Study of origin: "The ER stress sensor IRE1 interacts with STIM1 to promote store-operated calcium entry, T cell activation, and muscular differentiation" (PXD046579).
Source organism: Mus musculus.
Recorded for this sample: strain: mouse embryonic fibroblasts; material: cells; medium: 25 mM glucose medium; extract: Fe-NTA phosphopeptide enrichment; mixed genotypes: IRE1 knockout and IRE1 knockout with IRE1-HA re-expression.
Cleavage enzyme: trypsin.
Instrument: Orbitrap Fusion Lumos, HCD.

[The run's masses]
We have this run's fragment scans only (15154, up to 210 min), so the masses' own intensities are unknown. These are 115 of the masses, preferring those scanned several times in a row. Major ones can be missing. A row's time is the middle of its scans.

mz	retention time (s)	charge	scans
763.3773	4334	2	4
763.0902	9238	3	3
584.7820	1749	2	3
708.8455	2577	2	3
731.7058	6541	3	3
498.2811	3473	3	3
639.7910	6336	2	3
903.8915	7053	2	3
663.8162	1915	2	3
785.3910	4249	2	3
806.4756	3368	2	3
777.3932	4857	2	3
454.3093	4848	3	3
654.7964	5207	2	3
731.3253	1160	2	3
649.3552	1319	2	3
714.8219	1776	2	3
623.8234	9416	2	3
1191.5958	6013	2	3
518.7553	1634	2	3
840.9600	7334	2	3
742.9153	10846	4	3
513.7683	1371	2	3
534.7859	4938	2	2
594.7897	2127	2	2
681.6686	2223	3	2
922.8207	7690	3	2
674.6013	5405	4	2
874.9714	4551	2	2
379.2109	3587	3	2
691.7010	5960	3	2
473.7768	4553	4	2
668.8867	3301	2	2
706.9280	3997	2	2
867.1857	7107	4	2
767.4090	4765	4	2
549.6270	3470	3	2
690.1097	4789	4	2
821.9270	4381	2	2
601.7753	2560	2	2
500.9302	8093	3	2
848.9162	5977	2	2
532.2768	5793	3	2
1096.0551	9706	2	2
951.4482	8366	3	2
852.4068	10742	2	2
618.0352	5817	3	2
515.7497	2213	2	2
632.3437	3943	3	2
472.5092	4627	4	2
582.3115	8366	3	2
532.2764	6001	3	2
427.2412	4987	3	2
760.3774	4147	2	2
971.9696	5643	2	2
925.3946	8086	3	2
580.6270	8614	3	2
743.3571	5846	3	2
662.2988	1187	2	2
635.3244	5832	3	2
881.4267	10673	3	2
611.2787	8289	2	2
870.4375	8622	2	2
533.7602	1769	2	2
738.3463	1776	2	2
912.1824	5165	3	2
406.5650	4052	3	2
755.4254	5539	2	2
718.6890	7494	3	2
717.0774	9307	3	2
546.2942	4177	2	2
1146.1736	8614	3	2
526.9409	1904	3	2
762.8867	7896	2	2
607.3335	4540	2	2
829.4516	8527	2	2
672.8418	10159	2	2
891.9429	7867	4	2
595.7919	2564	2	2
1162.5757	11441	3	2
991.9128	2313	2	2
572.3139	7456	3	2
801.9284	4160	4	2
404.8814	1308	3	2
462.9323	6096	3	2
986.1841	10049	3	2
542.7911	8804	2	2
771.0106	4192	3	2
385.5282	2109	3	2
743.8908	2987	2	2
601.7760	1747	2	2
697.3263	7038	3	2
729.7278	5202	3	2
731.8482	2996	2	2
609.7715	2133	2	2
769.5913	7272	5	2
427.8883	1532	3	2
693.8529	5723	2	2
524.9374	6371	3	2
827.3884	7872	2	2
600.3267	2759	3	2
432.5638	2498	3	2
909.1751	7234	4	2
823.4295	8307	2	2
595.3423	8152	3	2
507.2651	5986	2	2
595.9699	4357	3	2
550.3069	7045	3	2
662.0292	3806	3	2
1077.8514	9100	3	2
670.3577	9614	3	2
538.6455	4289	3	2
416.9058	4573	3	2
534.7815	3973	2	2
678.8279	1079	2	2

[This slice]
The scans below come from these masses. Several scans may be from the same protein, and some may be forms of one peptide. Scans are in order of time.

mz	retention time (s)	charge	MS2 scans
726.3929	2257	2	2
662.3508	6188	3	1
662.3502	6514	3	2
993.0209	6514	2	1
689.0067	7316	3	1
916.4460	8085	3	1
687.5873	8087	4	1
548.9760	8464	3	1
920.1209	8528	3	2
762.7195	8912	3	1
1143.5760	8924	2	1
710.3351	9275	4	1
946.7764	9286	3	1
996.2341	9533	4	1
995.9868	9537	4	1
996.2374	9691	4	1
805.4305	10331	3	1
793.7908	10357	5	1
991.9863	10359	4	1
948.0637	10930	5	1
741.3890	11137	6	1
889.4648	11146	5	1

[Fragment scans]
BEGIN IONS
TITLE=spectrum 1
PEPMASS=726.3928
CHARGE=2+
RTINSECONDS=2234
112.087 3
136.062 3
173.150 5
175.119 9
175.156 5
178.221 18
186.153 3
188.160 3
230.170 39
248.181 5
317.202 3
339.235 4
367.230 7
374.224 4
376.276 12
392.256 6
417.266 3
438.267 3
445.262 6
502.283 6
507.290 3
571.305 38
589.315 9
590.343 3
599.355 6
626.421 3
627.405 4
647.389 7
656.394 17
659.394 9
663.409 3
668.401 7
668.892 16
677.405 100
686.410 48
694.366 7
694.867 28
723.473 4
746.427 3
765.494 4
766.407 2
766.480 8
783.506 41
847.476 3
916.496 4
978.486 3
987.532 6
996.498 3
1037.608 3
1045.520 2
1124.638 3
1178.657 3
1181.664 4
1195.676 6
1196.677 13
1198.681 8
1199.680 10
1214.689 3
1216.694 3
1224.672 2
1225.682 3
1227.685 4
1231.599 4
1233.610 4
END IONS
Rank 1: [TMT6plex]-SGAGS[Phospho]PPGK[TMT6plex]R
Est. probability: 0.99
From: Serine/arginine repetitive matrix protein 2 (Srrm2, Q8BTI8)
Ions assigned:
| m/z | ion |
|---|---|
| 112.087 | imm R-17 |
| 175.119 | y1 |
| 230.170 | intact tag |
| 317.202 | b1 |
| 374.224 | b2 |
| 392.256 | y5^2 |
| 417.266 | a3 |
| 445.262 | b3 |
| 502.283 | b4 |
| 571.305 | b5-98 |
| 590.343 | b9-98^2 |
| 677.405 | prec-98^2 |
| 766.480 | y5-17 |
| 783.506 | y5 |
| 1037.608 | y9-98 |

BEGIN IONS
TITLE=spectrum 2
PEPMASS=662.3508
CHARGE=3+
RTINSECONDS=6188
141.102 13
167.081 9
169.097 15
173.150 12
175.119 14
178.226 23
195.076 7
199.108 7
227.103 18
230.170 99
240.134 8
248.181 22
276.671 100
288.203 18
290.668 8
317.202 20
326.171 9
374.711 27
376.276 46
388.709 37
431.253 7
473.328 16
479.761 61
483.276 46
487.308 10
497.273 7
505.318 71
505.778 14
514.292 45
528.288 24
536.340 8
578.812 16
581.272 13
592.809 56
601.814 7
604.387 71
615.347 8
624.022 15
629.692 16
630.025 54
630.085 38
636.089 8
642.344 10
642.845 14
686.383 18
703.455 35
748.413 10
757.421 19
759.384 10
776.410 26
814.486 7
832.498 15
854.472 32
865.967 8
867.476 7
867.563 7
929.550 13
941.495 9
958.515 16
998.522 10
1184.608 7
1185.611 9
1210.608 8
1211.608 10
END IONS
Rank 1: [TMT6plex]-RSSSELS[Phospho]PEVVEK[TMT6plex]
Est. probability: 0.99
From: Serine/arginine repetitive matrix protein 2 (Srrm2, Q8BTI8)
Ions assigned:
| m/z | ion |
|---|---|
| 230.170 | intact tag |
| 326.171 | internal PEV |
| 376.276 | y1 |
| 388.709 | b5^2 |
| 479.761 | b7-98^2 |
| 487.308 | y2-18 |
| 505.318 | y2 |
| 528.288 | b8-98^2 |
| 592.809 | b9-98^2 |
| 604.387 | y3 |
| 629.692 | prec-98^3 |
| 642.344 | b10-98^2 |
| 642.845 | b10-98^2 iso1 |
| 703.455 | y4 |
| 748.413 | a5 |
| 759.384 | b5-17 |
| 776.410 | b5 |
| 814.486 | y5-18 |
| 832.498 | y5 |
| 929.550 | y6 |
| 958.515 | b7-98 |
| 1184.608 | b9-98 |
| 1185.611 | b9-98 iso1 |

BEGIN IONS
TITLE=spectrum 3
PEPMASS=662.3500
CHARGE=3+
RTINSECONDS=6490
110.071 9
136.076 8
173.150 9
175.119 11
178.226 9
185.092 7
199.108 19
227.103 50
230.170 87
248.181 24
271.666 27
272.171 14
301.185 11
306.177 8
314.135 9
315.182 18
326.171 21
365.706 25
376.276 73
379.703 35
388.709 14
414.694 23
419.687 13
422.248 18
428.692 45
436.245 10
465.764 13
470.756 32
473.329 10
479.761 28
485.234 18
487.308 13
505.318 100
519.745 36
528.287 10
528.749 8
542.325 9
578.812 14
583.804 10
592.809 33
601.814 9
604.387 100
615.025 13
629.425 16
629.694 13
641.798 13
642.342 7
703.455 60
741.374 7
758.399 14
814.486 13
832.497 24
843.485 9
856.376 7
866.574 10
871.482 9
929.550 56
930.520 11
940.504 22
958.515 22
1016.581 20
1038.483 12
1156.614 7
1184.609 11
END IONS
Same precursor as scan 2, but 5 min later. A modification may sit on another residue here, which would move the fragments between the two sites. Recurring here: that scan's y1, y2, y3, y4, y5 and y6.
Rank 1: [TMT6plex]-RSS[Phospho]SELSPEVVEK[TMT6plex]
Est. probability: 0.70
Other possibilities: [TMT6plex]-RS[Phospho]SSELSPEVVEK[TMT6plex], 0.25
Same sequence; the site is what is uncertain.
From: Serine/arginine repetitive matrix protein 2 (Srrm2, Q8BTI8)
Ions assigned, assuming the first:
| m/z | ion |
|---|---|
| 185.092 | internal SP |
| 199.108 | internal PE-28 |
| 227.103 | internal PE |
| 230.170 | intact tag |
| 271.666 | b3-98^2 |
| 314.135 | internal SPE |
| 315.182 | b4-98^2 |
| 326.171 | internal PEV |
| 376.276 | y1 |
| 379.703 | b5-98^2 |
| 419.687 | b5-18^2 |
| 428.692 | b5^2 |
| 436.245 | b6-98^2 |
| 479.761 | b7-98^2 |
| 485.234 | b6^2 |
| 487.308 | y2-18 |
| 505.318 | y2 |
| 519.745 | b7-18^2 |
| 528.287 | b8-98^2 |
| 528.749 | b7^2 |
| 542.325 | b3-98 |
| 592.809 | b9-98^2 |
| 604.387 | y3 |
| 629.694 | prec-98^3 |
| 641.798 | b9^2 |
| 642.342 | b10-98^2 |
| 703.455 | y4 |
| 758.399 | b5-98 |
| 814.486 | y5-18 |
| 832.497 | y5 |
| 856.376 | b5 |
| 871.482 | b6-98 |
| 929.550 | y6 |
| 958.515 | b7-98 |
| 1016.581 | y7 |
| 1038.483 | b7-18 |
| 1184.609 | b9-98 |

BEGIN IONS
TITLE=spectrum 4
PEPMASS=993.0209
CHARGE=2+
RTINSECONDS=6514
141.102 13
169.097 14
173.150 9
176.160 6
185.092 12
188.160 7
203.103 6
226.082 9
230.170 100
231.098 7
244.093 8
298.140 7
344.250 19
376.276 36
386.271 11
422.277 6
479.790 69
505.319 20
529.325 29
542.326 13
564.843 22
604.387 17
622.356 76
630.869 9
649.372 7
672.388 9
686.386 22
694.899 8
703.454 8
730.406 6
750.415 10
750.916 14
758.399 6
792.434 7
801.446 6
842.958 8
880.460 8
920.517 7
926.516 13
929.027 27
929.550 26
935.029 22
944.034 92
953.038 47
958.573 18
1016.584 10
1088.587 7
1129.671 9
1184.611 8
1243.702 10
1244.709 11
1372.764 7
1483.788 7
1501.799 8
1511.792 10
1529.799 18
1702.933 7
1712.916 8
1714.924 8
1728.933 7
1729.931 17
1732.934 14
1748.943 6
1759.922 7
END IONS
Rank 1: [TMT6plex]-RSS[Phospho]SELSPEVVEK[TMT6plex]
Est. probability: 0.45
Other possibilities: [TMT6plex]-RS[Phospho]SSELSPEVVEK[TMT6plex], 0.25; [TMT6plex]-RSSS[Phospho]ELSPEVVEK[TMT6plex], 0.25
Same sequence; the site is what is uncertain.
From: Serine/arginine repetitive matrix protein 2 (Srrm2, Q8BTI8)
Ions assigned, assuming the first:
| m/z | ion |
|---|---|
| 230.170 | intact tag |
| 376.276 | y1 |
| 386.271 | b1 |
| 505.319 | y2 |
| 542.326 | b3-98 |
| 604.387 | y3 |
| 703.454 | y4 |
| 758.399 | b5-98 |
| 929.550 | y6 |
| 944.034 | prec-98^2 |
| 1016.584 | y7 |
| 1129.671 | y8 |
| 1184.611 | b9-98 |
| 1501.799 | y12-98 |
| 1511.792 | b12-98 |

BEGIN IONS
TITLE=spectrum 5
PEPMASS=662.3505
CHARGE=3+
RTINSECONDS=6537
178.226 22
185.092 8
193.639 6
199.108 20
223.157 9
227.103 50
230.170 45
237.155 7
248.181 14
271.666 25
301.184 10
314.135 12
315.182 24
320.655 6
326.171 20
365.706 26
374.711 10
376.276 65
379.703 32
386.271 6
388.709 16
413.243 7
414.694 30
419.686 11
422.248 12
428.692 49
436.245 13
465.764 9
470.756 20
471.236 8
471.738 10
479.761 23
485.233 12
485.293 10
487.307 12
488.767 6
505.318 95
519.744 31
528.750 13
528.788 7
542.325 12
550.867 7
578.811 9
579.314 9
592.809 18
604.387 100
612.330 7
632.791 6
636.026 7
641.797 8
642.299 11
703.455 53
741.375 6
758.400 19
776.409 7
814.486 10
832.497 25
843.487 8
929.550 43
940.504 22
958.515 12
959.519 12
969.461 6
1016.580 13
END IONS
The same precursor as scan 2, but 6 min later. A modification may sit on another residue here, which would move the fragments between the two sites. Recurring here: that scan's y1, y2, y3, y4, y5 and y6.
Rank 1: [TMT6plex]-RSS[Phospho]SELSPEVVEK[TMT6plex]
Est. probability: 0.85
Other possibilities: [TMT6plex]-RS[Phospho]SSELSPEVVEK[TMT6plex], 0.10
Same sequence; the site is what is uncertain.
From: Serine/arginine repetitive matrix protein 2 (Srrm2, Q8BTI8)
Ions assigned, assuming the first:
| m/z | ion |
|---|---|
| 185.092 | internal SP |
| 193.639 | b1^2 |
| 199.108 | internal PE-28 |
| 227.103 | internal PE |
| 230.170 | intact tag |
| 237.155 | b2^2 |
| 271.666 | b3-98^2 |
| 314.135 | internal SPE |
| 315.182 | b4-98^2 |
| 320.655 | b3^2 |
| 326.171 | internal PEV |
| 376.276 | y1 |
| 379.703 | b5-98^2 |
| 386.271 | b1 |
| 419.686 | b5-18^2 |
| 428.692 | b5^2 |
| 436.245 | b6-98^2 |
| 479.761 | b7-98^2 |
| 485.233 | b6^2 |
| 487.307 | y2-18 |
| 505.318 | y2 |
| 519.744 | b7-18^2 |
| 528.750 | b7^2 |
| 542.325 | b3-98 |
| 592.809 | b9-98^2 |
| 604.387 | y3 |
| 632.791 | b9-18^2 |
| 641.797 | b9^2 |
| 642.299 | b9^2 iso1 |
| 703.455 | y4 |
| 758.400 | b5-98 |
| 814.486 | y5-18 |
| 832.497 | y5 |
| 929.550 | y6 |
| 958.515 | b7-98 |
| 959.519 | b7-98 iso1 |
| 969.461 | b6 |
| 1016.580 | y7 |

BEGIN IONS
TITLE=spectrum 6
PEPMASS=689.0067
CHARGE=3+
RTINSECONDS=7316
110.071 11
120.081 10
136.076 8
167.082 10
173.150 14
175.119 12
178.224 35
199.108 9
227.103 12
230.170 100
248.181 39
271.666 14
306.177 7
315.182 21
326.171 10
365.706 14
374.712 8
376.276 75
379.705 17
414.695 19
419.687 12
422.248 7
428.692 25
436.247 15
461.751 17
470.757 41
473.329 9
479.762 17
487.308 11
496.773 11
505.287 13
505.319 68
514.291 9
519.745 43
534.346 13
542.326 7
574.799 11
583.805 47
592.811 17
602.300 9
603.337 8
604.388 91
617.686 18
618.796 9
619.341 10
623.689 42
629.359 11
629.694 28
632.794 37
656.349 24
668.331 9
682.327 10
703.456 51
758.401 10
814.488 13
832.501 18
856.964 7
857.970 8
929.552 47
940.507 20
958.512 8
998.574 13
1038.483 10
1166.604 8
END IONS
Against scan 2, this peptide measures about 79.97 Da heavier. The peaks in common include scan 2's y1, y2, y3, y4, y5 and y6. Moved by the same mass, divided by the ion's charge: that scan's b5^2 to 428.692.
Rank 1: [TMT6plex]-RSS[Phospho]SELS[Phospho]PEVVEK[TMT6plex]
Est. probability: 0.60
Other possibilities: [TMT6plex]-RS[Phospho]SSELS[Phospho]PEVVEK[TMT6plex], 0.30; [TMT6plex]-RSSS[Phospho]ELS[Phospho]PEVVEK[TMT6plex], 0.10
Same sequence; the site is what is uncertain.
From: Serine/arginine repetitive matrix protein 2 (Srrm2, Q8BTI8)
Ions assigned, assuming the first:
| m/z | ion |
|---|---|
| 199.108 | internal PE-28 |
| 227.103 | internal PE |
| 230.170 | intact tag |
| 271.666 | b3-98^2 |
| 315.182 | b4-98^2 |
| 326.171 | internal PEV |
| 376.276 | y1 |
| 379.705 | b5-98^2 |
| 419.687 | b5-18^2 |
| 428.692 | b5^2 |
| 436.247 | b6-98^2 |
| 487.308 | y2-18 |
| 505.319 | y2 |
| 519.745 | b7-98^2 |
| 542.326 | b3-98 |
| 604.388 | y3 |
| 629.359 | b4-98 |
| 632.794 | b9-98^2 |
| 656.349 | prec-98^3 |
| 682.327 | b10-98^2 |
| 703.456 | y4 |
| 758.401 | b5-98 |
| 814.488 | y5-18 |
| 832.501 | y5 |
| 929.552 | y6 |
| 998.574 | y7-98 |
| 1038.483 | b7-98 |

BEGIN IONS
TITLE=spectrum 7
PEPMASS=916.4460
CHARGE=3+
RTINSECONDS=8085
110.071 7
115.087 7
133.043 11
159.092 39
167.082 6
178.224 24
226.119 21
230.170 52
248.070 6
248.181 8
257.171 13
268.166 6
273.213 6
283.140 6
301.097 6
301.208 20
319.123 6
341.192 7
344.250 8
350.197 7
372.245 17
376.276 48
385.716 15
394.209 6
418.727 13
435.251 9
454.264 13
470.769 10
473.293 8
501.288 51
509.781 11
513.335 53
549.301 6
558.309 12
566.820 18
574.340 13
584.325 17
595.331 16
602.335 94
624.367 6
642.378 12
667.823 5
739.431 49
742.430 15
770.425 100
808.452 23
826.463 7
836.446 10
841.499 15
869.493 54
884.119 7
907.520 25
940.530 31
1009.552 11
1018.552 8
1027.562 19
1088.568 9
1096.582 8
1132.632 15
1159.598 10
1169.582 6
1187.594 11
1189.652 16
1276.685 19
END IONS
Rank 1: [TMT6plex]-AAETPAVASC[Carbamidomethyl]WSGPQVS[Phospho]PEHK[TMT6plex]
Est. probability: 0.99
From: Serine/arginine repetitive matrix protein 2 (Srrm2, Q8BTI8)
Ions assigned:
| m/z | ion |
|---|---|
| 110.071 | imm H |
| 133.043 | imm C(cam) |
| 159.092 | imm W |
| 226.119 | internal PQ |
| 230.170 | intact tag |
| 248.070 | internal SC[Carbamidomethyl] |
| 257.171 | y2^2 |
| 268.166 | internal PAV |
| 273.213 | a1 |
| 283.140 | internal GPQ |
| 301.208 | b1 |
| 344.250 | a2 |
| 372.245 | b2 |
| 376.276 | y1 |
| 454.264 | y6-98^2 |
| 473.293 | a3 |
| 501.288 | b3 |
| 513.335 | y2 |
| 566.820 | y8-98^2 |
| 574.340 | a4 |
| 584.325 | b4-18 |
| 595.331 | y9-98^2 |
| 602.335 | b4 |
| 624.367 | y3-18 |
| 642.378 | y3 |
| 739.431 | y4 |
| 742.430 | a6 |
| 770.425 | b6 |
| 808.452 | y5-98 |
| 841.499 | a7 |
| 869.493 | b7 |
| 907.520 | y6-98 |
| 940.530 | b8 |
| 1009.552 | b9-18 |
| 1027.562 | b9 |
| 1132.632 | y8-98 |
| 1159.598 | a10 |
| 1169.582 | b10-18 |
| 1187.594 | b10 |
| 1189.652 | y9-98 |
| 1276.685 | y10-98 |

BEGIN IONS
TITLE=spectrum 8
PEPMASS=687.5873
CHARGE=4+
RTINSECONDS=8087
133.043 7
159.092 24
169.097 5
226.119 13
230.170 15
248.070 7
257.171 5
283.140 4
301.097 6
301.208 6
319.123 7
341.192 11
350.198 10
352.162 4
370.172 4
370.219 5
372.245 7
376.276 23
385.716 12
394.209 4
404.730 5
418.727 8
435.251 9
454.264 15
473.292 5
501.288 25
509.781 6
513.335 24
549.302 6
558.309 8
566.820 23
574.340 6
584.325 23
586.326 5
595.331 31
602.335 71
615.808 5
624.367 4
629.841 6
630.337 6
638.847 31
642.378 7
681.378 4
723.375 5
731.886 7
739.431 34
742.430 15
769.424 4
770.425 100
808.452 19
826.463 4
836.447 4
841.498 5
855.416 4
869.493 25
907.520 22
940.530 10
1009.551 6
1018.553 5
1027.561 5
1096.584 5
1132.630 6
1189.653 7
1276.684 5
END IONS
The same neutral mass as scan 7, in a different charge state and at about the same time. Shared peaks include scan 7's b7, b8, b9, y1, y2, y2^2, y3 and y4.
Rank 1: [TMT6plex]-AAETPAVASC[Carbamidomethyl]WSGPQVS[Phospho]PEHK[TMT6plex]
Est. probability: 0.99
From: Serine/arginine repetitive matrix protein 2 (Srrm2, Q8BTI8)
Ions assigned:
| m/z | ion |
|---|---|
| 133.043 | imm C(cam) |
| 159.092 | imm W |
| 169.097 | internal PA |
| 226.119 | internal PQ |
| 230.170 | intact tag |
| 248.070 | internal SC[Carbamidomethyl] |
| 257.171 | y2^2 |
| 283.140 | internal GPQ |
| 301.208 | b1 |
| 370.172 | internal SGPQ |
| 370.219 | y4^2 |
| 372.245 | b2 |
| 376.276 | y1 |
| 404.730 | y5-98^2 |
| 454.264 | y6-98^2 |
| 473.292 | a3 |
| 501.288 | b3 |
| 513.335 | y2 |
| 566.820 | y8-98^2 |
| 574.340 | a4 |
| 584.325 | b4-18 |
| 595.331 | y9-98^2 |
| 602.335 | b4 |
| 615.808 | y8^2 |
| 624.367 | y3-18 |
| 638.847 | y10-98^2 |
| 642.378 | y3 |
| 681.378 | b5-18 |
| 731.886 | y11-98^2 |
| 739.431 | y4 |
| 742.430 | a6 |
| 770.425 | b6 |
| 808.452 | y5-98 |
| 841.498 | a7 |
| 855.416 | y13-98^2 |
| 869.493 | b7 |
| 907.520 | y6-98 |
| 940.530 | b8 |
| 1009.551 | b9-18 |
| 1027.561 | b9 |
| 1132.630 | y8-98 |
| 1189.653 | y9-98 |
| 1276.684 | y10-98 |

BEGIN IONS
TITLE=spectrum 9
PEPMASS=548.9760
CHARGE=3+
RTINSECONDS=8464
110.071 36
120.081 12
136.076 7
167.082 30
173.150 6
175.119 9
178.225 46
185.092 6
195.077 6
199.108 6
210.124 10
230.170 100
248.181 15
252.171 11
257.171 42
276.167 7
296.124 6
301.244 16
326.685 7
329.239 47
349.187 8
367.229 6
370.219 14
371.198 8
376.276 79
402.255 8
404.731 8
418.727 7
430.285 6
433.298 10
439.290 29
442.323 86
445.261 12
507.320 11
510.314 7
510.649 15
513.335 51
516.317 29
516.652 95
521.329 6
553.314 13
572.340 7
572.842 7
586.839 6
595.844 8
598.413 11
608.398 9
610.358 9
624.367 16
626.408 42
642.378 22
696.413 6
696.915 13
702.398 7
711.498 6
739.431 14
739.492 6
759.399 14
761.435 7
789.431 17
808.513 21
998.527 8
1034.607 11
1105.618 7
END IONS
Rank 1: [TMT6plex]-VLPSLS[Phospho]PEHK[TMT6plex]
Est. probability: 0.99
From: Serine/arginine repetitive matrix protein 2 (Srrm2, Q8BTI8)
Ions assigned:
| m/z | ion |
|---|---|
| 110.071 | imm H |
| 167.082 | internal PS-18 |
| 185.092 | internal PS |
| 230.170 | intact tag |
| 257.171 | y2^2 |
| 301.244 | a1 |
| 329.239 | b1 |
| 370.219 | y4^2 |
| 376.276 | y1 |
| 404.731 | y5-98^2 |
| 442.323 | b2 |
| 513.335 | y2 |
| 516.317 | prec-98^3 |
| 553.314 | y8-98^2 |
| 598.413 | a4 |
| 608.398 | b4-18 |
| 624.367 | y3-18 |
| 626.408 | b4 |
| 642.378 | y3 |
| 711.498 | a5 |
| 739.431 | y4 |
| 739.492 | b5 |
| 808.513 | b6-98 |
| 1034.607 | b8-98 |
| 1105.618 | y8-98 |

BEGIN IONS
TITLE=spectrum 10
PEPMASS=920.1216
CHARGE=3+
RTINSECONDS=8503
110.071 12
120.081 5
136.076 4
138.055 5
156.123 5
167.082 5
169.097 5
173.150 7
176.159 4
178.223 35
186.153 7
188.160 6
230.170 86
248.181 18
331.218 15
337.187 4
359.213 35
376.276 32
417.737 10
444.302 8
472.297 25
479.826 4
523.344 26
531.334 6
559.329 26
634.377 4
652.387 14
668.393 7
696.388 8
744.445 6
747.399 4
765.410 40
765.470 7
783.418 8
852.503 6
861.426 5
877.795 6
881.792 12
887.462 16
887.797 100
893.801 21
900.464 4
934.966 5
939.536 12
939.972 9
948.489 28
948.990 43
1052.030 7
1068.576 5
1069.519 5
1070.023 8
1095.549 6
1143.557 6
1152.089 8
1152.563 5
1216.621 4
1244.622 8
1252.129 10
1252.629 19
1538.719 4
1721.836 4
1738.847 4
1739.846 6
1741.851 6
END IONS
Rank 1: [TMT6plex]-ELSHS[Phospho]PPRENSFESSLEFK[TMT6plex]
Est. probability: 0.95
From: Serine/arginine repetitive matrix protein 2 (Srrm2, Q8BTI8)
Ions assigned:
| m/z | ion |
|---|---|
| 110.071 | imm H |
| 120.081 | imm F |
| 230.170 | intact tag |
| 331.218 | a1 |
| 359.213 | b1 |
| 376.276 | y1 |
| 444.302 | a2 |
| 472.297 | b2 |
| 523.344 | y2 |
| 531.334 | a3 |
| 559.329 | b3 |
| 634.377 | y3-18 |
| 652.387 | y3 |
| 668.393 | a4 |
| 696.388 | b4 |
| 765.410 | b5-98 |
| 765.470 | y4 |
| 852.503 | y5 |
| 861.426 | b13-98^2 |
| 887.462 | prec-98^3 |
| 939.536 | y6 |
| 939.972 | y14-17^2 |
| 948.489 | y14^2 |
| 948.990 | y14^2 iso1 |
| 1068.576 | y7 |
| 1069.519 | b17-98^2 |
| 1070.023 | b17-98^2 iso1 |
| 1721.836 | b13-98 |

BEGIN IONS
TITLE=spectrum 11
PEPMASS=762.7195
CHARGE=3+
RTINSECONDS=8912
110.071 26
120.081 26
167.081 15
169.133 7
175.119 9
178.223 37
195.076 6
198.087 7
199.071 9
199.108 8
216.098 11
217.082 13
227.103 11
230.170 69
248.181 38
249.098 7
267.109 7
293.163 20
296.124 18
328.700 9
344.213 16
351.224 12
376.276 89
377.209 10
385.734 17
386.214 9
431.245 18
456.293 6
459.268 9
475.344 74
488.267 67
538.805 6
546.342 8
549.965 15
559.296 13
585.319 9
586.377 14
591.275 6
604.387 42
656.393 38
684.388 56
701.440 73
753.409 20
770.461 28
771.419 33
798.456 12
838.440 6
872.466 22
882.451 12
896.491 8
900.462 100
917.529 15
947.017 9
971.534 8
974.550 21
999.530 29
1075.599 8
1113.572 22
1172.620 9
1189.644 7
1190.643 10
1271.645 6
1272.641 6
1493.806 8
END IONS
Rank 1: [TMT6plex]-NSGPVSEVNTGFS[Phospho]PEVK[TMT6plex]
Est. probability: 0.99
From: Serine/arginine repetitive matrix protein 2 (Srrm2, Q8BTI8)
Ions assigned:
| m/z | ion |
|---|---|
| 120.081 | imm F |
| 198.087 | internal NT-18 |
| 199.071 | internal SE-18 |
| 199.108 | internal PE-28 |
| 216.098 | internal NT |
| 217.082 | internal SE |
| 227.103 | internal PE |
| 230.170 | intact tag |
| 344.213 | b1 |
| 351.224 | y4^2 |
| 376.276 | y1 |
| 385.734 | y5-98^2 |
| 431.245 | b2 |
| 459.268 | y6-98^2 |
| 475.344 | y2 |
| 488.267 | b3 |
| 585.319 | b4 |
| 586.377 | y3-18 |
| 604.387 | y3 |
| 656.393 | a5 |
| 684.388 | b5 |
| 701.440 | y4 |
| 753.409 | b6-18 |
| 770.461 | y5-98 |
| 771.419 | b6 |
| 872.466 | a7 |
| 882.451 | b7-18 |
| 900.462 | b7 |
| 917.529 | y6-98 |
| 971.534 | a8 |
| 974.550 | y7-98 |
| 999.530 | b8 |
| 1075.599 | y8-98 |
| 1113.572 | b9 |
| 1189.644 | y9-98 |
| 1190.643 | y9-98 iso1 |
| 1271.645 | b11 |
| 1272.641 | b11 iso1 |

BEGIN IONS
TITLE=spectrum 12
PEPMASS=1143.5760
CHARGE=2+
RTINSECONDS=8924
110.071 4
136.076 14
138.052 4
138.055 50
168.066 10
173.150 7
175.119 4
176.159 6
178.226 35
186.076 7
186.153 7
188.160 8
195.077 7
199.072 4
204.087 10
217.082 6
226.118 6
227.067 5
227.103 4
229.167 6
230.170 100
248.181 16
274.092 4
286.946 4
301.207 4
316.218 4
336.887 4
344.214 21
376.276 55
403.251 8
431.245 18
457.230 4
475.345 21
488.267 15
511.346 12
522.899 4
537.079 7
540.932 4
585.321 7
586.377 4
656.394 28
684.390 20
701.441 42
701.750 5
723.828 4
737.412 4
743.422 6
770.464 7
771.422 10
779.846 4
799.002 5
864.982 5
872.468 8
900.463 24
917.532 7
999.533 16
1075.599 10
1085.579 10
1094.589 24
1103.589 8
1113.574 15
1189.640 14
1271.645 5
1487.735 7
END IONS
The same neutral mass as scan 11, at another charge and at about the same time. Recurring here: scan 11's b6, b7, b8, b9, b11, y1, y2 and y4.
Rank 1: [TMT6plex]-NSGPVSEVNTGFS[Phospho]PEVK[TMT6plex]
Est. probability: 0.99
From: Serine/arginine repetitive matrix protein 2 (Srrm2, Q8BTI8)
Ions assigned:
| m/z | ion |
|---|---|
| 199.072 | internal SE-18 |
| 217.082 | internal SE |
| 227.103 | internal PE |
| 230.170 | intact tag |
| 316.218 | a1 |
| 344.214 | b1 |
| 376.276 | y1 |
| 403.251 | a2 |
| 431.245 | b2 |
| 475.345 | y2 |
| 488.267 | b3 |
| 585.321 | b4 |
| 586.377 | y3-18 |
| 656.394 | a5 |
| 684.390 | b5 |
| 701.441 | y4 |
| 743.422 | a6 |
| 770.464 | y5-98 |
| 771.422 | b6 |
| 872.468 | a7 |
| 900.463 | b7 |
| 917.532 | y6-98 |
| 999.533 | b8 |
| 1075.599 | y8-98 |
| 1085.579 | a9 |
| 1094.589 | prec-98^2 |
| 1113.574 | b9 |
| 1189.640 | y9-98 |
| 1271.645 | b11 |
| 1487.735 | b13-98 |

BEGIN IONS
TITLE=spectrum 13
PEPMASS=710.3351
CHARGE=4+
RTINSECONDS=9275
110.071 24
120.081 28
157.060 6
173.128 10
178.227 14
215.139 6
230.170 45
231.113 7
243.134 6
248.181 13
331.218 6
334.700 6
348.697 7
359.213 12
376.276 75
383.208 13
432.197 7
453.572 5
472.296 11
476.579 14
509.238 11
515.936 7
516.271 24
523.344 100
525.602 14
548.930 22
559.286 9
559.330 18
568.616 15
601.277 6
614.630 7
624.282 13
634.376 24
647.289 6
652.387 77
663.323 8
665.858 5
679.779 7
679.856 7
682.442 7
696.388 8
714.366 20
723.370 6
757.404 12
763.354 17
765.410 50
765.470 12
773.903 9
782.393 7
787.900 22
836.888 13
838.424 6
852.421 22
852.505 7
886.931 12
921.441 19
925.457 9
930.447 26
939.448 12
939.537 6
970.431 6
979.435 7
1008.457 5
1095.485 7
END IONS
Compared with scan 10, this peptide measures about 79.97 Da heavier. Shared peaks include scan 10's b3, b4, y1, y2, y3, y4, y5 and y6.
Rank 1: [TMT6plex]-ELSHS[Phospho]PPRENS[Phospho]FESSLEFK[TMT6plex]
Est. probability: 0.98
From: Serine/arginine repetitive matrix protein 2 (Srrm2, Q8BTI8)
Ions assigned:
| m/z | ion |
|---|---|
| 110.071 | imm H |
| 120.081 | imm F |
| 215.139 | internal LE-28 |
| 230.170 | intact tag |
| 243.134 | internal LE |
| 331.218 | a1 |
| 348.697 | b4^2 |
| 359.213 | b1 |
| 376.276 | y1 |
| 383.208 | b5-98^2 |
| 432.197 | b5^2 |
| 472.296 | b2 |
| 523.344 | y2 |
| 559.330 | b3 |
| 634.376 | y3-18 |
| 652.387 | y3 |
| 679.856 | b10-98^2 |
| 696.388 | b4 |
| 763.354 | b11-98^2 |
| 765.410 | b5-98 |
| 765.470 | y4 |
| 836.888 | b12-98^2 |
| 852.505 | y5 |
| 939.537 | y6 |

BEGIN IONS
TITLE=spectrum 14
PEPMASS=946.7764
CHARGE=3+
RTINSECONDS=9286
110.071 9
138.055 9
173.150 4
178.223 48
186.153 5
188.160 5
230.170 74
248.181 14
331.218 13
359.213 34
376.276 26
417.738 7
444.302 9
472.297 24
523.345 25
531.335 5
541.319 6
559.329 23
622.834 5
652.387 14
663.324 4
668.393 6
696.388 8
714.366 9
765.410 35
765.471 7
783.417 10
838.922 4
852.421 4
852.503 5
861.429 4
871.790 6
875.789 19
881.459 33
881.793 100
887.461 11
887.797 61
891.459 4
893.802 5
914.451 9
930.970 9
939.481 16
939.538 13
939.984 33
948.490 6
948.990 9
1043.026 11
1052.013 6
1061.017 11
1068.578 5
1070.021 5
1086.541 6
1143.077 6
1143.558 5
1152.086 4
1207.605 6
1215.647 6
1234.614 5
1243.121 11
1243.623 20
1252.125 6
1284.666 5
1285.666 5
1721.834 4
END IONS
The same neutral mass as scan 13, at another charge and at about the same time. The peaks in common include that scan's b3, b4, y1, y2, y3, y4, y5 and y6.
Rank 1: [TMT6plex]-ELSHS[Phospho]PPRENS[Phospho]FESSLEFK[TMT6plex]
Est. probability: 0.99
From: Serine/arginine repetitive matrix protein 2 (Srrm2, Q8BTI8)
Ions assigned:
| m/z | ion |
|---|---|
| 110.071 | imm H |
| 230.170 | intact tag |
| 331.218 | a1 |
| 359.213 | b1 |
| 376.276 | y1 |
| 444.302 | a2 |
| 472.297 | b2 |
| 523.345 | y2 |
| 531.335 | a3 |
| 541.319 | b3-18 |
| 559.329 | b3 |
| 622.834 | b9-98^2 |
| 652.387 | y3 |
| 668.393 | a4 |
| 696.388 | b4 |
| 765.410 | b5-98 |
| 765.471 | y4 |
| 852.503 | y5 |
| 939.481 | y14-98^2 |
| 939.538 | y6 |
| 939.984 | y14-98^2 iso1 |
| 1068.578 | y7 |
| 1215.647 | y8 |
| 1284.666 | y9-98 |
| 1285.666 | y9-98 iso1 |

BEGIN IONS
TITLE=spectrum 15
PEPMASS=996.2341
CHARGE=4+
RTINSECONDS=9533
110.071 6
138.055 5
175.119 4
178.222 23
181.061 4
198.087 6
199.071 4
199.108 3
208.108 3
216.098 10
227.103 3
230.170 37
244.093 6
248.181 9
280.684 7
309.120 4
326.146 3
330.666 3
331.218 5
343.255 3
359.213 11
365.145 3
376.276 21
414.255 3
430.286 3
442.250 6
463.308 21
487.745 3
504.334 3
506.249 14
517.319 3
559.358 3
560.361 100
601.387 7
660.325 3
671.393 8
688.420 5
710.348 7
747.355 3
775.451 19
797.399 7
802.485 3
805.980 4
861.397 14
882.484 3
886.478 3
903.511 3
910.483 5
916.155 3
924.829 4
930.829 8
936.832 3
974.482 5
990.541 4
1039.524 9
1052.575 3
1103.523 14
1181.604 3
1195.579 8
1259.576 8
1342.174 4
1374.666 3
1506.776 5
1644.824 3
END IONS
Rank 1: [TMT6plex]-EM[Oxidation]PGSNIESS[Phospho]PEVEERPAVLSALDQSQSQPSK[TMT6plex] at M+1
Est. probability: 0.70
Other possibilities: [TMT6plex]-EM[Oxidation]PGSNIES[Phospho]SPEVEERPAVLSALDQSQSQPSK[TMT6plex] at M+1, 0.15; [TMT6plex]-EM[Oxidation]PGSNIESSPEVEERPAVLS[Phospho]ALDQSQSQPSK[TMT6plex] at M+1, 0.10
Same sequence; the site is what is uncertain.
From: Serine/arginine repetitive matrix protein 2 (Srrm2, Q8BTI8)
Ions assigned, assuming the first:
| m/z | ion |
|---|---|
| 198.087 | internal QS-18 |
| 199.108 | internal PE-28 |
| 216.098 | internal QS |
| 227.103 | internal PE |
| 230.170 | intact tag |
| 244.093 | internal DQ |
| 280.684 | y3^2 |
| 331.218 | a1 |
| 359.213 | b1 |
| 376.276 | y1 |
| 442.250 | b2-64 |
| 463.308 | y2 |
| 506.249 | b2 |
| 560.361 | y3 |
| 660.325 | b4 |
| 671.393 | y4-17 |
| 688.420 | y4 |
| 747.355 | b5 |
| 775.451 | y5 |
| 797.399 | b6-64 |
| 861.397 | b6 |
| 886.478 | y6-17 |
| 903.511 | y6 |
| 910.483 | b7-64 |
| 974.482 | b7 |
| 990.541 | y7 |
| 1039.524 | b8-64 |
| 1103.523 | b8 |
| 1259.576 | b10-98 |
| 1374.666 | b23^2 |

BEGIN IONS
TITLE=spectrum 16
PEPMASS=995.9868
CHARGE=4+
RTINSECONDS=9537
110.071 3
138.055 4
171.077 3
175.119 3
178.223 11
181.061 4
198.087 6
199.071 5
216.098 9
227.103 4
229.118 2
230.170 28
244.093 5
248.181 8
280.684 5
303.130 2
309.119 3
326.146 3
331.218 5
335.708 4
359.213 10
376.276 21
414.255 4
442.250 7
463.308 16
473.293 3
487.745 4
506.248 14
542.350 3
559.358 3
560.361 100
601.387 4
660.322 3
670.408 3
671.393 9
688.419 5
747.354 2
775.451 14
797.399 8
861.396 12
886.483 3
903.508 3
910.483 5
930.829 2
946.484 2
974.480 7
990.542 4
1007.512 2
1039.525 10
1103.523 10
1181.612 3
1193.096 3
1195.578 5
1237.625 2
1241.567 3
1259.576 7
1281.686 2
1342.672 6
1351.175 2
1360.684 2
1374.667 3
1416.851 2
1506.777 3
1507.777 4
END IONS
Rank 1: [TMT6plex]-EM[Oxidation]PGSNIESS[Phospho]PEVEERPAVLSALDQSQSQPSK[TMT6plex]
Est. probability: 0.65
Other possibilities: [TMT6plex]-EM[Oxidation]PGSNIES[Phospho]SPEVEERPAVLSALDQSQSQPSK[TMT6plex], 0.20; [TMT6plex]-EM[Oxidation]PGSNIESSPEVEERPAVLS[Phospho]ALDQSQSQPSK[TMT6plex], 0.10
Same sequence; the site is what is uncertain.
From: Serine/arginine repetitive matrix protein 2 (Srrm2, Q8BTI8)
Ions assigned, assuming the first:
| m/z | ion |
|---|---|
| 198.087 | internal QS-18 |
| 216.098 | internal QS |
| 227.103 | internal PE |
| 229.118 | internal EV |
| 230.170 | intact tag |
| 244.093 | internal DQ |
| 280.684 | y3^2 |
| 303.130 | internal SQS |
| 331.218 | a1 |
| 335.708 | y4-18^2 |
| 359.213 | b1 |
| 376.276 | y1 |
| 442.250 | b2-64 |
| 463.308 | y2 |
| 506.248 | b2 |
| 542.350 | y3-18 |
| 560.361 | y3 |
| 660.322 | b4 |
| 670.408 | y4-18 |
| 671.393 | y4-17 |
| 688.419 | y4 |
| 747.354 | b5 |
| 775.451 | y5 |
| 797.399 | b6-64 |
| 861.396 | b6 |
| 886.483 | y6-17 |
| 903.508 | y6 |
| 910.483 | b7-64 |
| 946.484 | a7 |
| 974.480 | b7 |
| 990.542 | y7 |
| 1039.525 | b8-64 |
| 1103.523 | b8 |
| 1259.576 | b10-98 |

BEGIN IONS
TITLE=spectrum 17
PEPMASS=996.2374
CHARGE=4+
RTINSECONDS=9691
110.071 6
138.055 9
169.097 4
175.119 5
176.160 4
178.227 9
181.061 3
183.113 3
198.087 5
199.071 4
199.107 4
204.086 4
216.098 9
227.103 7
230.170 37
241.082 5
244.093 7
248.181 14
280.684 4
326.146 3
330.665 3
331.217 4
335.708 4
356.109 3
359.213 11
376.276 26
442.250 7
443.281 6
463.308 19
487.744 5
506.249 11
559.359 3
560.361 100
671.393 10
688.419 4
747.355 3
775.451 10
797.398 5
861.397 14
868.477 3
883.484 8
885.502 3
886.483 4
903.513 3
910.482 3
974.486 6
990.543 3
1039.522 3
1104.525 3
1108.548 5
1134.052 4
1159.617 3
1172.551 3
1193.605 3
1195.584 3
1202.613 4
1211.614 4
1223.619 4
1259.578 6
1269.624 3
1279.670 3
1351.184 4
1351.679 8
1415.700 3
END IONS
Rank 1: [TMT6plex]-EM[Oxidation]PGSNIESS[Phospho]PEVEERPAVLSALDQSQSQPSK[TMT6plex] at M+1
Est. probability: 0.50
Other possibilities: [TMT6plex]-EM[Oxidation]PGSNIES[Phospho]SPEVEERPAVLSALDQSQSQPSK[TMT6plex] at M+1, 0.30; [TMT6plex]-EM[Oxidation]PGSNIESSPEVEERPAVLS[Phospho]ALDQSQSQPSK[TMT6plex] at M+1, 0.10
Same sequence; the site is what is uncertain.
From: Serine/arginine repetitive matrix protein 2 (Srrm2, Q8BTI8)
Ions assigned, assuming the first:
| m/z | ion |
|---|---|
| 169.097 | internal PA |
| 198.087 | internal QS-18 |
| 199.107 | internal PE-28 |
| 216.098 | internal QS |
| 227.103 | internal PE |
| 230.170 | intact tag |
| 244.093 | internal DQ |
| 280.684 | y3^2 |
| 331.217 | a1 |
| 335.708 | y4-18^2 |
| 359.213 | b1 |
| 376.276 | y1 |
| 442.250 | b2-64 |
| 463.308 | y2 |
| 506.249 | b2 |
| 560.361 | y3 |
| 671.393 | y4-17 |
| 688.419 | y4 |
| 747.355 | b5 |
| 775.451 | y5 |
| 797.398 | b6-64 |
| 861.397 | b6 |
| 885.502 | y6-18 |
| 886.483 | y6-17 |
| 903.513 | y6 |
| 910.482 | b7-64 |
| 974.486 | b7 |
| 990.543 | y7 |
| 1039.522 | b8-64 |
| 1172.551 | b9-18 |
| 1259.578 | b10-98 |

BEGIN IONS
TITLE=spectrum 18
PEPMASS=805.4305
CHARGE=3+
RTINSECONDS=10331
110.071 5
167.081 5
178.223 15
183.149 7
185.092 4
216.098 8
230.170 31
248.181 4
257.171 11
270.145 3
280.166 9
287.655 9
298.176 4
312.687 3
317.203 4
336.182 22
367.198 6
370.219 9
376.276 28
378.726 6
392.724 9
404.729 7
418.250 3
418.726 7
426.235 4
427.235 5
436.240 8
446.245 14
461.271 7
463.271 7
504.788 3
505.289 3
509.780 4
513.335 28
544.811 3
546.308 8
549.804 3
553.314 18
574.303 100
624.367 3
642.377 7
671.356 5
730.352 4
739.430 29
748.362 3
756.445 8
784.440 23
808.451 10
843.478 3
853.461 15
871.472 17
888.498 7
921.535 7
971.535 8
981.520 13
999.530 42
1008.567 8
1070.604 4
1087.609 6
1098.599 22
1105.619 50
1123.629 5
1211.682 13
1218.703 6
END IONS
Relative to scan 9, the neutral mass is about 769.36 Da heavier. Recurring here: scan 9's y1, y2, y2^2, y3, y4 and y4^2. Shifted by that mass: that scan's b1 to 1098.599 (b8 here), b2 to 1211.682 (b9 here).
Rank 1: [TMT6plex]-SEQPLSQVLPSLS[Phospho]PEHK[TMT6plex]
Est. probability: 0.99
From: Serine/arginine repetitive matrix protein 2 (Srrm2, Q8BTI8)
Ions assigned:
| m/z | ion |
|---|---|
| 110.071 | imm H |
| 167.081 | internal PS-18 |
| 185.092 | internal PS |
| 216.098 | internal SQ |
| 230.170 | intact tag |
| 257.171 | y2^2 |
| 280.166 | internal PLS-18 |
| 298.176 | internal PLS |
| 312.687 | y3-18^2 |
| 317.203 | b1 |
| 370.219 | y4^2 |
| 376.276 | y1 |
| 404.729 | y5-98^2 |
| 418.250 | a2 |
| 426.235 | internal QPLS |
| 446.245 | b2 |
| 461.271 | y6-98^2 |
| 504.788 | y7-98^2 |
| 505.289 | y7-98^2 iso1 |
| 513.335 | y2 |
| 546.308 | a3 |
| 553.314 | y8-98^2 |
| 574.303 | b3 |
| 624.367 | y3-18 |
| 642.377 | y3 |
| 671.356 | b4 |
| 739.430 | y4 |
| 756.445 | a5 |
| 784.440 | b5 |
| 808.451 | y5-98 |
| 843.478 | a6 |
| 853.461 | b6-18 |
| 871.472 | b6 |
| 921.535 | y6-98 |
| 971.535 | a7 |
| 981.520 | b7-18 |
| 999.530 | b7 |
| 1008.567 | y7-98 |
| 1070.604 | a8 |
| 1098.599 | b8 |
| 1105.619 | y8-98 |
| 1211.682 | b9 |
| 1218.703 | y9-98 |

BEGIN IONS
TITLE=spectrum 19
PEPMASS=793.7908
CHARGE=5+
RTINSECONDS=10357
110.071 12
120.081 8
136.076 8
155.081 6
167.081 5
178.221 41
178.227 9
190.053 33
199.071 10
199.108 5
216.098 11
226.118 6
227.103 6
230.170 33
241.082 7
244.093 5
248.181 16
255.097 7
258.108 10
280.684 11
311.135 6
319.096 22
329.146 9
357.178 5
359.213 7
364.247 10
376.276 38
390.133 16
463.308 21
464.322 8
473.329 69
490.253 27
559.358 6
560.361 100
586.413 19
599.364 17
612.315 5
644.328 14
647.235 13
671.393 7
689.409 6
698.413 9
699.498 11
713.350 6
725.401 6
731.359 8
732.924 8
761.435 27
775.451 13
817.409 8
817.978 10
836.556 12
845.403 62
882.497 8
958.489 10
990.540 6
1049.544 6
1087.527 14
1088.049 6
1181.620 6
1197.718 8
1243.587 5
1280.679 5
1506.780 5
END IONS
Rank 1: [TMT6plex]-EMPGSNIESS[Phospho]PEVEERPAVLSALDQSQSQPSK[TMT6plex]
Est. probability: 0.60
Other possibilities: [TMT6plex]-EMPGSNIES[Phospho]SPEVEERPAVLSALDQSQSQPSK[TMT6plex], 0.15; [TMT6plex]-EMPGSNIESSPEVEERPAVLS[Phospho]ALDQSQSQPSK[TMT6plex], 0.10
Same sequence; the site is what is uncertain.
From: Serine/arginine repetitive matrix protein 2 (Srrm2, Q8BTI8)
Ions assigned, assuming the first:
| m/z | ion |
|---|---|
| 230.170 | intact tag |
| 280.684 | y3^2 |
| 357.178 | internal NIE |
| 359.213 | b1 |
| 376.276 | y1 |
| 463.308 | y2 |
| 490.253 | b2 |
| 560.361 | y3 |
| 644.328 | b4 |
| 671.393 | y4-17 |
| 713.350 | b5-18 |
| 731.359 | b5 |
| 775.451 | y5 |
| 817.409 | a6 |
| 845.403 | b6 |
| 958.489 | b7 |
| 990.540 | y7 |
| 1087.527 | b8 |
| 1243.587 | b10-98 |

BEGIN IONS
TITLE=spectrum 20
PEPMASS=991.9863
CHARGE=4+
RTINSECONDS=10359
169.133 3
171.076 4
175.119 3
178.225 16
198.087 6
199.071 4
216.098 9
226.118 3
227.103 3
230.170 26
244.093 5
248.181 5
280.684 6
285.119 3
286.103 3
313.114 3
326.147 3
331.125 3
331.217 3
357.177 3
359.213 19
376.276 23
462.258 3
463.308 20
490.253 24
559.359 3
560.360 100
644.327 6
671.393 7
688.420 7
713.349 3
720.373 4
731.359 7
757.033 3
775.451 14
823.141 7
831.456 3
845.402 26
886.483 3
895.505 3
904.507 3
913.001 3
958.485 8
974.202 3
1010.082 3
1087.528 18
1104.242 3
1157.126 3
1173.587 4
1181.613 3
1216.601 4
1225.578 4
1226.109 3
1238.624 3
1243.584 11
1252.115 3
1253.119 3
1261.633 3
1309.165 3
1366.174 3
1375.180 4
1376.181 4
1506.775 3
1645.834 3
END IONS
Rank 1: [TMT6plex]-EMPGSNIESS[Phospho]PEVEERPAVLSALDQSQSQPSK[TMT6plex]
Est. probability: 0.65
Other possibilities: [TMT6plex]-EMPGSNIES[Phospho]SPEVEERPAVLSALDQSQSQPSK[TMT6plex], 0.10; [TMT6plex]-EMPGSNIESSPEVEERPAVLS[Phospho]ALDQSQSQPSK[TMT6plex], 0.10
Same sequence; the site is what is uncertain.
From: Serine/arginine repetitive matrix protein 2 (Srrm2, Q8BTI8)
Ions assigned, assuming the first:
| m/z | ion |
|---|---|
| 198.087 | internal QS-18 |
| 216.098 | internal QS |
| 226.118 | internal QP |
| 227.103 | internal PE |
| 230.170 | intact tag |
| 244.093 | internal DQ |
| 280.684 | y3^2 |
| 313.114 | internal DQS-18 |
| 331.125 | internal DQS |
| 331.217 | a1 |
| 357.177 | internal NIE |
| 359.213 | b1 |
| 376.276 | y1 |
| 462.258 | a2 |
| 463.308 | y2 |
| 490.253 | b2 |
| 560.360 | y3 |
| 644.327 | b4 |
| 671.393 | y4-17 |
| 688.420 | y4 |
| 713.349 | b5-18 |
| 731.359 | b5 |
| 775.451 | y5 |
| 845.402 | b6 |
| 886.483 | y6-17 |
| 958.485 | b7 |
| 1087.528 | b8 |
| 1216.601 | y9-17 |
| 1243.584 | b10-98 |
| 1375.180 | b24-98^2 |

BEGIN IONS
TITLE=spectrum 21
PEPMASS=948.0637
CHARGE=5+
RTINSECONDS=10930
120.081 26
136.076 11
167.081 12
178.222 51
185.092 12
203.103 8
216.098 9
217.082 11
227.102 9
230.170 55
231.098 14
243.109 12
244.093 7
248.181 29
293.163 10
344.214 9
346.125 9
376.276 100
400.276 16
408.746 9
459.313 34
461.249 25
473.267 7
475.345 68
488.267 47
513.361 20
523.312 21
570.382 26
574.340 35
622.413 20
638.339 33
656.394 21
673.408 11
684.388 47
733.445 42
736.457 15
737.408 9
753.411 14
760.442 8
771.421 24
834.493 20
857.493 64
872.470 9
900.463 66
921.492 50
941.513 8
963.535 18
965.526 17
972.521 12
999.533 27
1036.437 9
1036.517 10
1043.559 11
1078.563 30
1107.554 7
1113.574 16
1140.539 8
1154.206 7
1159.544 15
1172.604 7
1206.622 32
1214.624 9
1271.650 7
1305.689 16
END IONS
Relative to scan 12, this peptide measures about 2450.14 Da heavier. The peaks in common include scan 12's b3, b5, b6, b7, b8, b9, b11 and y1.
Rank 1: [TMT6plex]-NSGPVSEVNTGFS[Phospho]PEVK[TMT6plex]EELNGSFLNQTEADPSVDM[Oxidation]K[TMT6plex]
Est. probability: 0.65
Other possibilities: [TMT6plex]-NSGPVSEVNTGFSPEVK[TMT6plex]EELNGS[Phospho]FLNQTEADPSVDM[Oxidation]K[TMT6plex], 0.15; [TMT6plex]-NSGPVSEVNTGFSPEVK[TMT6plex]EELNGSFLNQT[Phospho]EADPSVDM[Oxidation]K[TMT6plex], 0.10
Same sequence; the site is what is uncertain.
From: Serine/arginine repetitive matrix protein 2 (Srrm2, Q8BTI8)
Ions assigned, assuming the first:
| m/z | ion |
|---|---|
| 120.081 | imm F |
| 230.170 | intact tag |
| 344.214 | b1 |
| 376.276 | y1 |
| 459.313 | y2-64 |
| 461.249 | y6^2 |
| 488.267 | b3 |
| 523.312 | y2 |
| 574.340 | y3-64 |
| 638.339 | y3 |
| 656.394 | a5 |
| 673.408 | y4-64 |
| 684.388 | b5 |
| 737.408 | y4 |
| 753.411 | b6-18 |
| 760.442 | y5-64 |
| 771.421 | b6 |
| 857.493 | y6-64 |
| 872.470 | a7 |
| 900.463 | b7 |
| 921.492 | y6 |
| 941.513 | internal PEVK[TMT6plex]EE |
| 972.521 | y7-64 |
| 999.533 | b8 |
| 1036.517 | y7 |
| 1043.559 | y8-64 |
| 1107.554 | y8 |
| 1113.574 | b9 |
| 1172.604 | y9-64 |
| 1214.624 | b10 |
| 1271.650 | b11 |

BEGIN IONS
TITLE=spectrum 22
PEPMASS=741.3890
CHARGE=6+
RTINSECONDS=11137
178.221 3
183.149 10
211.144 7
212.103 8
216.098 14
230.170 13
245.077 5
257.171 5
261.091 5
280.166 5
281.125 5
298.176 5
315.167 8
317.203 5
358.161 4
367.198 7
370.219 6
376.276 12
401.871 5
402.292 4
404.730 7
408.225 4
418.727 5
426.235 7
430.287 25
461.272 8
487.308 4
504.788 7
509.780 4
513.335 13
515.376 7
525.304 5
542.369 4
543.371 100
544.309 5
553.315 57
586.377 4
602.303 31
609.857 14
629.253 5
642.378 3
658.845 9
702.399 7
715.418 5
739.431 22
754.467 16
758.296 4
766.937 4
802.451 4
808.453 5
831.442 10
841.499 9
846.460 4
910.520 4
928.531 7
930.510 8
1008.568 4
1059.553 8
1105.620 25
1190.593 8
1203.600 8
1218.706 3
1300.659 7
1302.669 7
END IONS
Relative to scan 18, the neutral mass is about 2029.02 Da heavier. Recurring here: that scan's b1, y1, y2, y2^2, y3, y4 and y4^2.
Rank 1: [TMT6plex]-SLLPNSSQDELMEVEK[TMT6plex]SEQPLSQVLPSLS[Phospho]PEHK[TMT6plex]
Est. probability: 0.98
From: Serine/arginine repetitive matrix protein 2 (Srrm2, Q8BTI8)
Ions assigned:
| m/z | ion |
|---|---|
| 183.149 | internal LP-28 |
| 211.144 | internal LP |
| 212.103 | internal PN |
| 216.098 | internal SQ |
| 230.170 | intact tag |
| 245.077 | internal DE |
| 257.171 | y2^2 |
| 261.091 | internal ME |
| 280.166 | internal PLS-18 |
| 298.176 | internal PLS |
| 315.167 | internal SQV |
| 317.203 | b1 |
| 358.161 | internal DEL |
| 370.219 | y4^2 |
| 376.276 | y1 |
| 401.871 | y8^3 |
| 402.292 | a2 |
| 404.730 | y5-98^2 |
| 426.235 | internal QPLS |
| 430.287 | b2 |
| 461.272 | y6-98^2 |
| 487.308 | internal EK[TMT6plex] |
| 504.788 | y7-98^2 |
| 513.335 | y2 |
| 515.376 | a3 |
| 525.304 | internal PLSQV |
| 543.371 | b3 |
| 553.315 | y8-98^2 |
| 586.377 | internal VEK[TMT6plex] |
| 602.303 | y8^2 |
| 609.857 | y9-98^2 |
| 629.253 | internal PNSSQD |
| 642.378 | y3 |
| 658.845 | y9^2 |
| 702.399 | internal K[TMT6plex]SEQ |
| 715.418 | internal EVEK[TMT6plex] |
| 739.431 | y4 |
| 754.467 | b5 |
| 766.937 | y12-98^2 |
| 808.453 | y5-98 |
| 841.499 | b6 |
| 910.520 | b7-18 |
| 928.531 | b7 |
| 1008.568 | y7-98 |
| 1105.620 | y8-98 |
| 1203.600 | y8 |
| 1218.706 | y9-98 |
| 1300.659 | b10 |

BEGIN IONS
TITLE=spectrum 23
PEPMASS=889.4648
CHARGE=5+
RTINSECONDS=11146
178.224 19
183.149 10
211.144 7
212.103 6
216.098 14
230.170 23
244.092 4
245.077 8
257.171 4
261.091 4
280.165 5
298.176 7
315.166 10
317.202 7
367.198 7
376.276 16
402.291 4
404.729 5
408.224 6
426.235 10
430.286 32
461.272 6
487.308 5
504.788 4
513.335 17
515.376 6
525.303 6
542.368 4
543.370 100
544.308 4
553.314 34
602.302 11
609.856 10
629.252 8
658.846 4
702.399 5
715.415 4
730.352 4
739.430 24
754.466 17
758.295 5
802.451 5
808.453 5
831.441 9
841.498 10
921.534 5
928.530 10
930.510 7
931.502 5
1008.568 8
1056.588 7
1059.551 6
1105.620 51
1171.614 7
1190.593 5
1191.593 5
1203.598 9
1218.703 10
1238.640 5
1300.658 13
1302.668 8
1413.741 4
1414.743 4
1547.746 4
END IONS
The same neutral mass as scan 22, at another charge and at about the same time. The peaks in common include scan 22's b10, y1, y2, y2^2, y4, y8, y8^2 and y9^2.
Rank 1: [TMT6plex]-SLLPNSSQDELMEVEK[TMT6plex]SEQPLSQVLPSLS[Phospho]PEHK[TMT6plex]
Est. probability: 0.99
From: Serine/arginine repetitive matrix protein 2 (Srrm2, Q8BTI8)
Ions assigned:
| m/z | ion |
|---|---|
| 183.149 | internal LP-28 |
| 211.144 | internal LP |
| 212.103 | internal PN |
| 216.098 | internal SQ |
| 230.170 | intact tag |
| 244.092 | internal QD |
| 245.077 | internal DE |
| 257.171 | y2^2 |
| 261.091 | internal ME |
| 280.165 | internal PLS-18 |
| 298.176 | internal PLS |
| 315.166 | internal SQV |
| 317.202 | b1 |
| 376.276 | y1 |
| 402.291 | a2 |
| 404.729 | y5-98^2 |
| 426.235 | internal QPLS |
| 430.286 | b2 |
| 461.272 | y6-98^2 |
| 487.308 | internal EK[TMT6plex] |
| 504.788 | y7-98^2 |
| 513.335 | y2 |
| 515.376 | a3 |
| 525.303 | internal PLSQV |
| 543.370 | b3 |
| 553.314 | y8-98^2 |
| 602.302 | y8^2 |
| 609.856 | y9-98^2 |
| 629.252 | internal PNSSQD |
| 658.846 | y9^2 |
| 702.399 | internal K[TMT6plex]SEQ |
| 715.415 | internal EVEK[TMT6plex] |
| 739.430 | y4 |
| 754.466 | b5 |
| 808.453 | y5-98 |
| 841.498 | b6 |
| 921.534 | y6-98 |
| 928.530 | b7 |
| 1008.568 | y7-98 |
| 1056.588 | b8 |
| 1105.620 | y8-98 |
| 1171.614 | b9 |
| 1203.598 | y8 |
| 1218.703 | y9-98 |
| 1300.658 | b10 |
| 1413.741 | b11 |
| 1414.743 | b11 iso1 |

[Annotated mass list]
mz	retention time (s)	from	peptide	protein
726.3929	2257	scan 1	[TMT6plex]-SGAGS[Phospho]PPGK[TMT6plex]R	Srrm2
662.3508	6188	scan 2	[TMT6plex]-RSSSELS[Phospho]PEVVEK[TMT6plex]	Srrm2
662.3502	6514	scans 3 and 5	[TMT6plex]-RSS[Phospho]SELSPEVVEK[TMT6plex] (site uncertain)	Srrm2
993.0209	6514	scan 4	[TMT6plex]-RSS[Phospho]SELSPEVVEK[TMT6plex] (site uncertain)	Srrm2
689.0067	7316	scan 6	[TMT6plex]-RSS[Phospho]SELS[Phospho]PEVVEK[TMT6plex] (site uncertain)	Srrm2
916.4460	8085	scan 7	[TMT6plex]-AAETPAVASC[Carbamidomethyl]WSGPQVS[Phospho]PEHK[TMT6plex]	Srrm2
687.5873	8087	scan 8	[TMT6plex]-AAETPAVASC[Carbamidomethyl]WSGPQVS[Phospho]PEHK[TMT6plex]	Srrm2
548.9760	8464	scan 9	[TMT6plex]-VLPSLS[Phospho]PEHK[TMT6plex]	Srrm2
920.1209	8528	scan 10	[TMT6plex]-ELSHS[Phospho]PPRENSFESSLEFK[TMT6plex]	Srrm2
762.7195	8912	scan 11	[TMT6plex]-NSGPVSEVNTGFS[Phospho]PEVK[TMT6plex]	Srrm2
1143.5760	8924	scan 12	[TMT6plex]-NSGPVSEVNTGFS[Phospho]PEVK[TMT6plex]	Srrm2
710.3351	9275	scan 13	[TMT6plex]-ELSHS[Phospho]PPRENS[Phospho]FESSLEFK[TMT6plex]	Srrm2
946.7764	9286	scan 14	[TMT6plex]-ELSHS[Phospho]PPRENS[Phospho]FESSLEFK[TMT6plex]	Srrm2
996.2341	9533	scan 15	[TMT6plex]-EM[Oxidation]PGSNIESS[Phospho]PEVEERPAVLSALDQSQSQPSK[TMT6plex] at M+1 (site uncertain)	Srrm2
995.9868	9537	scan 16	[TMT6plex]-EM[Oxidation]PGSNIESS[Phospho]PEVEERPAVLSALDQSQSQPSK[TMT6plex] (site uncertain)	Srrm2
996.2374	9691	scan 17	[TMT6plex]-EM[Oxidation]PGSNIESS[Phospho]PEVEERPAVLSALDQSQSQPSK[TMT6plex] at M+1 (site uncertain)	Srrm2
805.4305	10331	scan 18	[TMT6plex]-SEQPLSQVLPSLS[Phospho]PEHK[TMT6plex]	Srrm2
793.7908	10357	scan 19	[TMT6plex]-EMPGSNIESS[Phospho]PEVEERPAVLSALDQSQSQPSK[TMT6plex] (site uncertain)	Srrm2
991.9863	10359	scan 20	[TMT6plex]-EMPGSNIESS[Phospho]PEVEERPAVLSALDQSQSQPSK[TMT6plex] (site uncertain)	Srrm2
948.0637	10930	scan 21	[TMT6plex]-NSGPVSEVNTGFS[Phospho]PEVK[TMT6plex]EELNGSFLNQTEADPSVDM[Oxidation]K[TMT6plex] (site uncertain)	Srrm2
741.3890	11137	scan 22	[TMT6plex]-SLLPNSSQDELMEVEK[TMT6plex]SEQPLSQVLPSLS[Phospho]PEHK[TMT6plex]	Srrm2
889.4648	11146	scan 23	[TMT6plex]-SLLPNSSQDELMEVEK[TMT6plex]SEQPLSQVLPSLS[Phospho]PEHK[TMT6plex]	Srrm2

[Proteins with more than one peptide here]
- Scans 1, 2, 3, 4, 5, 6, 7, 8, 9, 10, 11, 12, 13, 14, 15, 16, 17, 18, 19, 20, 21, 22 and 23: 10 peptides of Serine/arginine repetitive matrix protein 2 (Srrm2, Q8BTI8). These scans cover residues 1175-1184, 1188-1329 and 1337-1349 of its 2703 residues.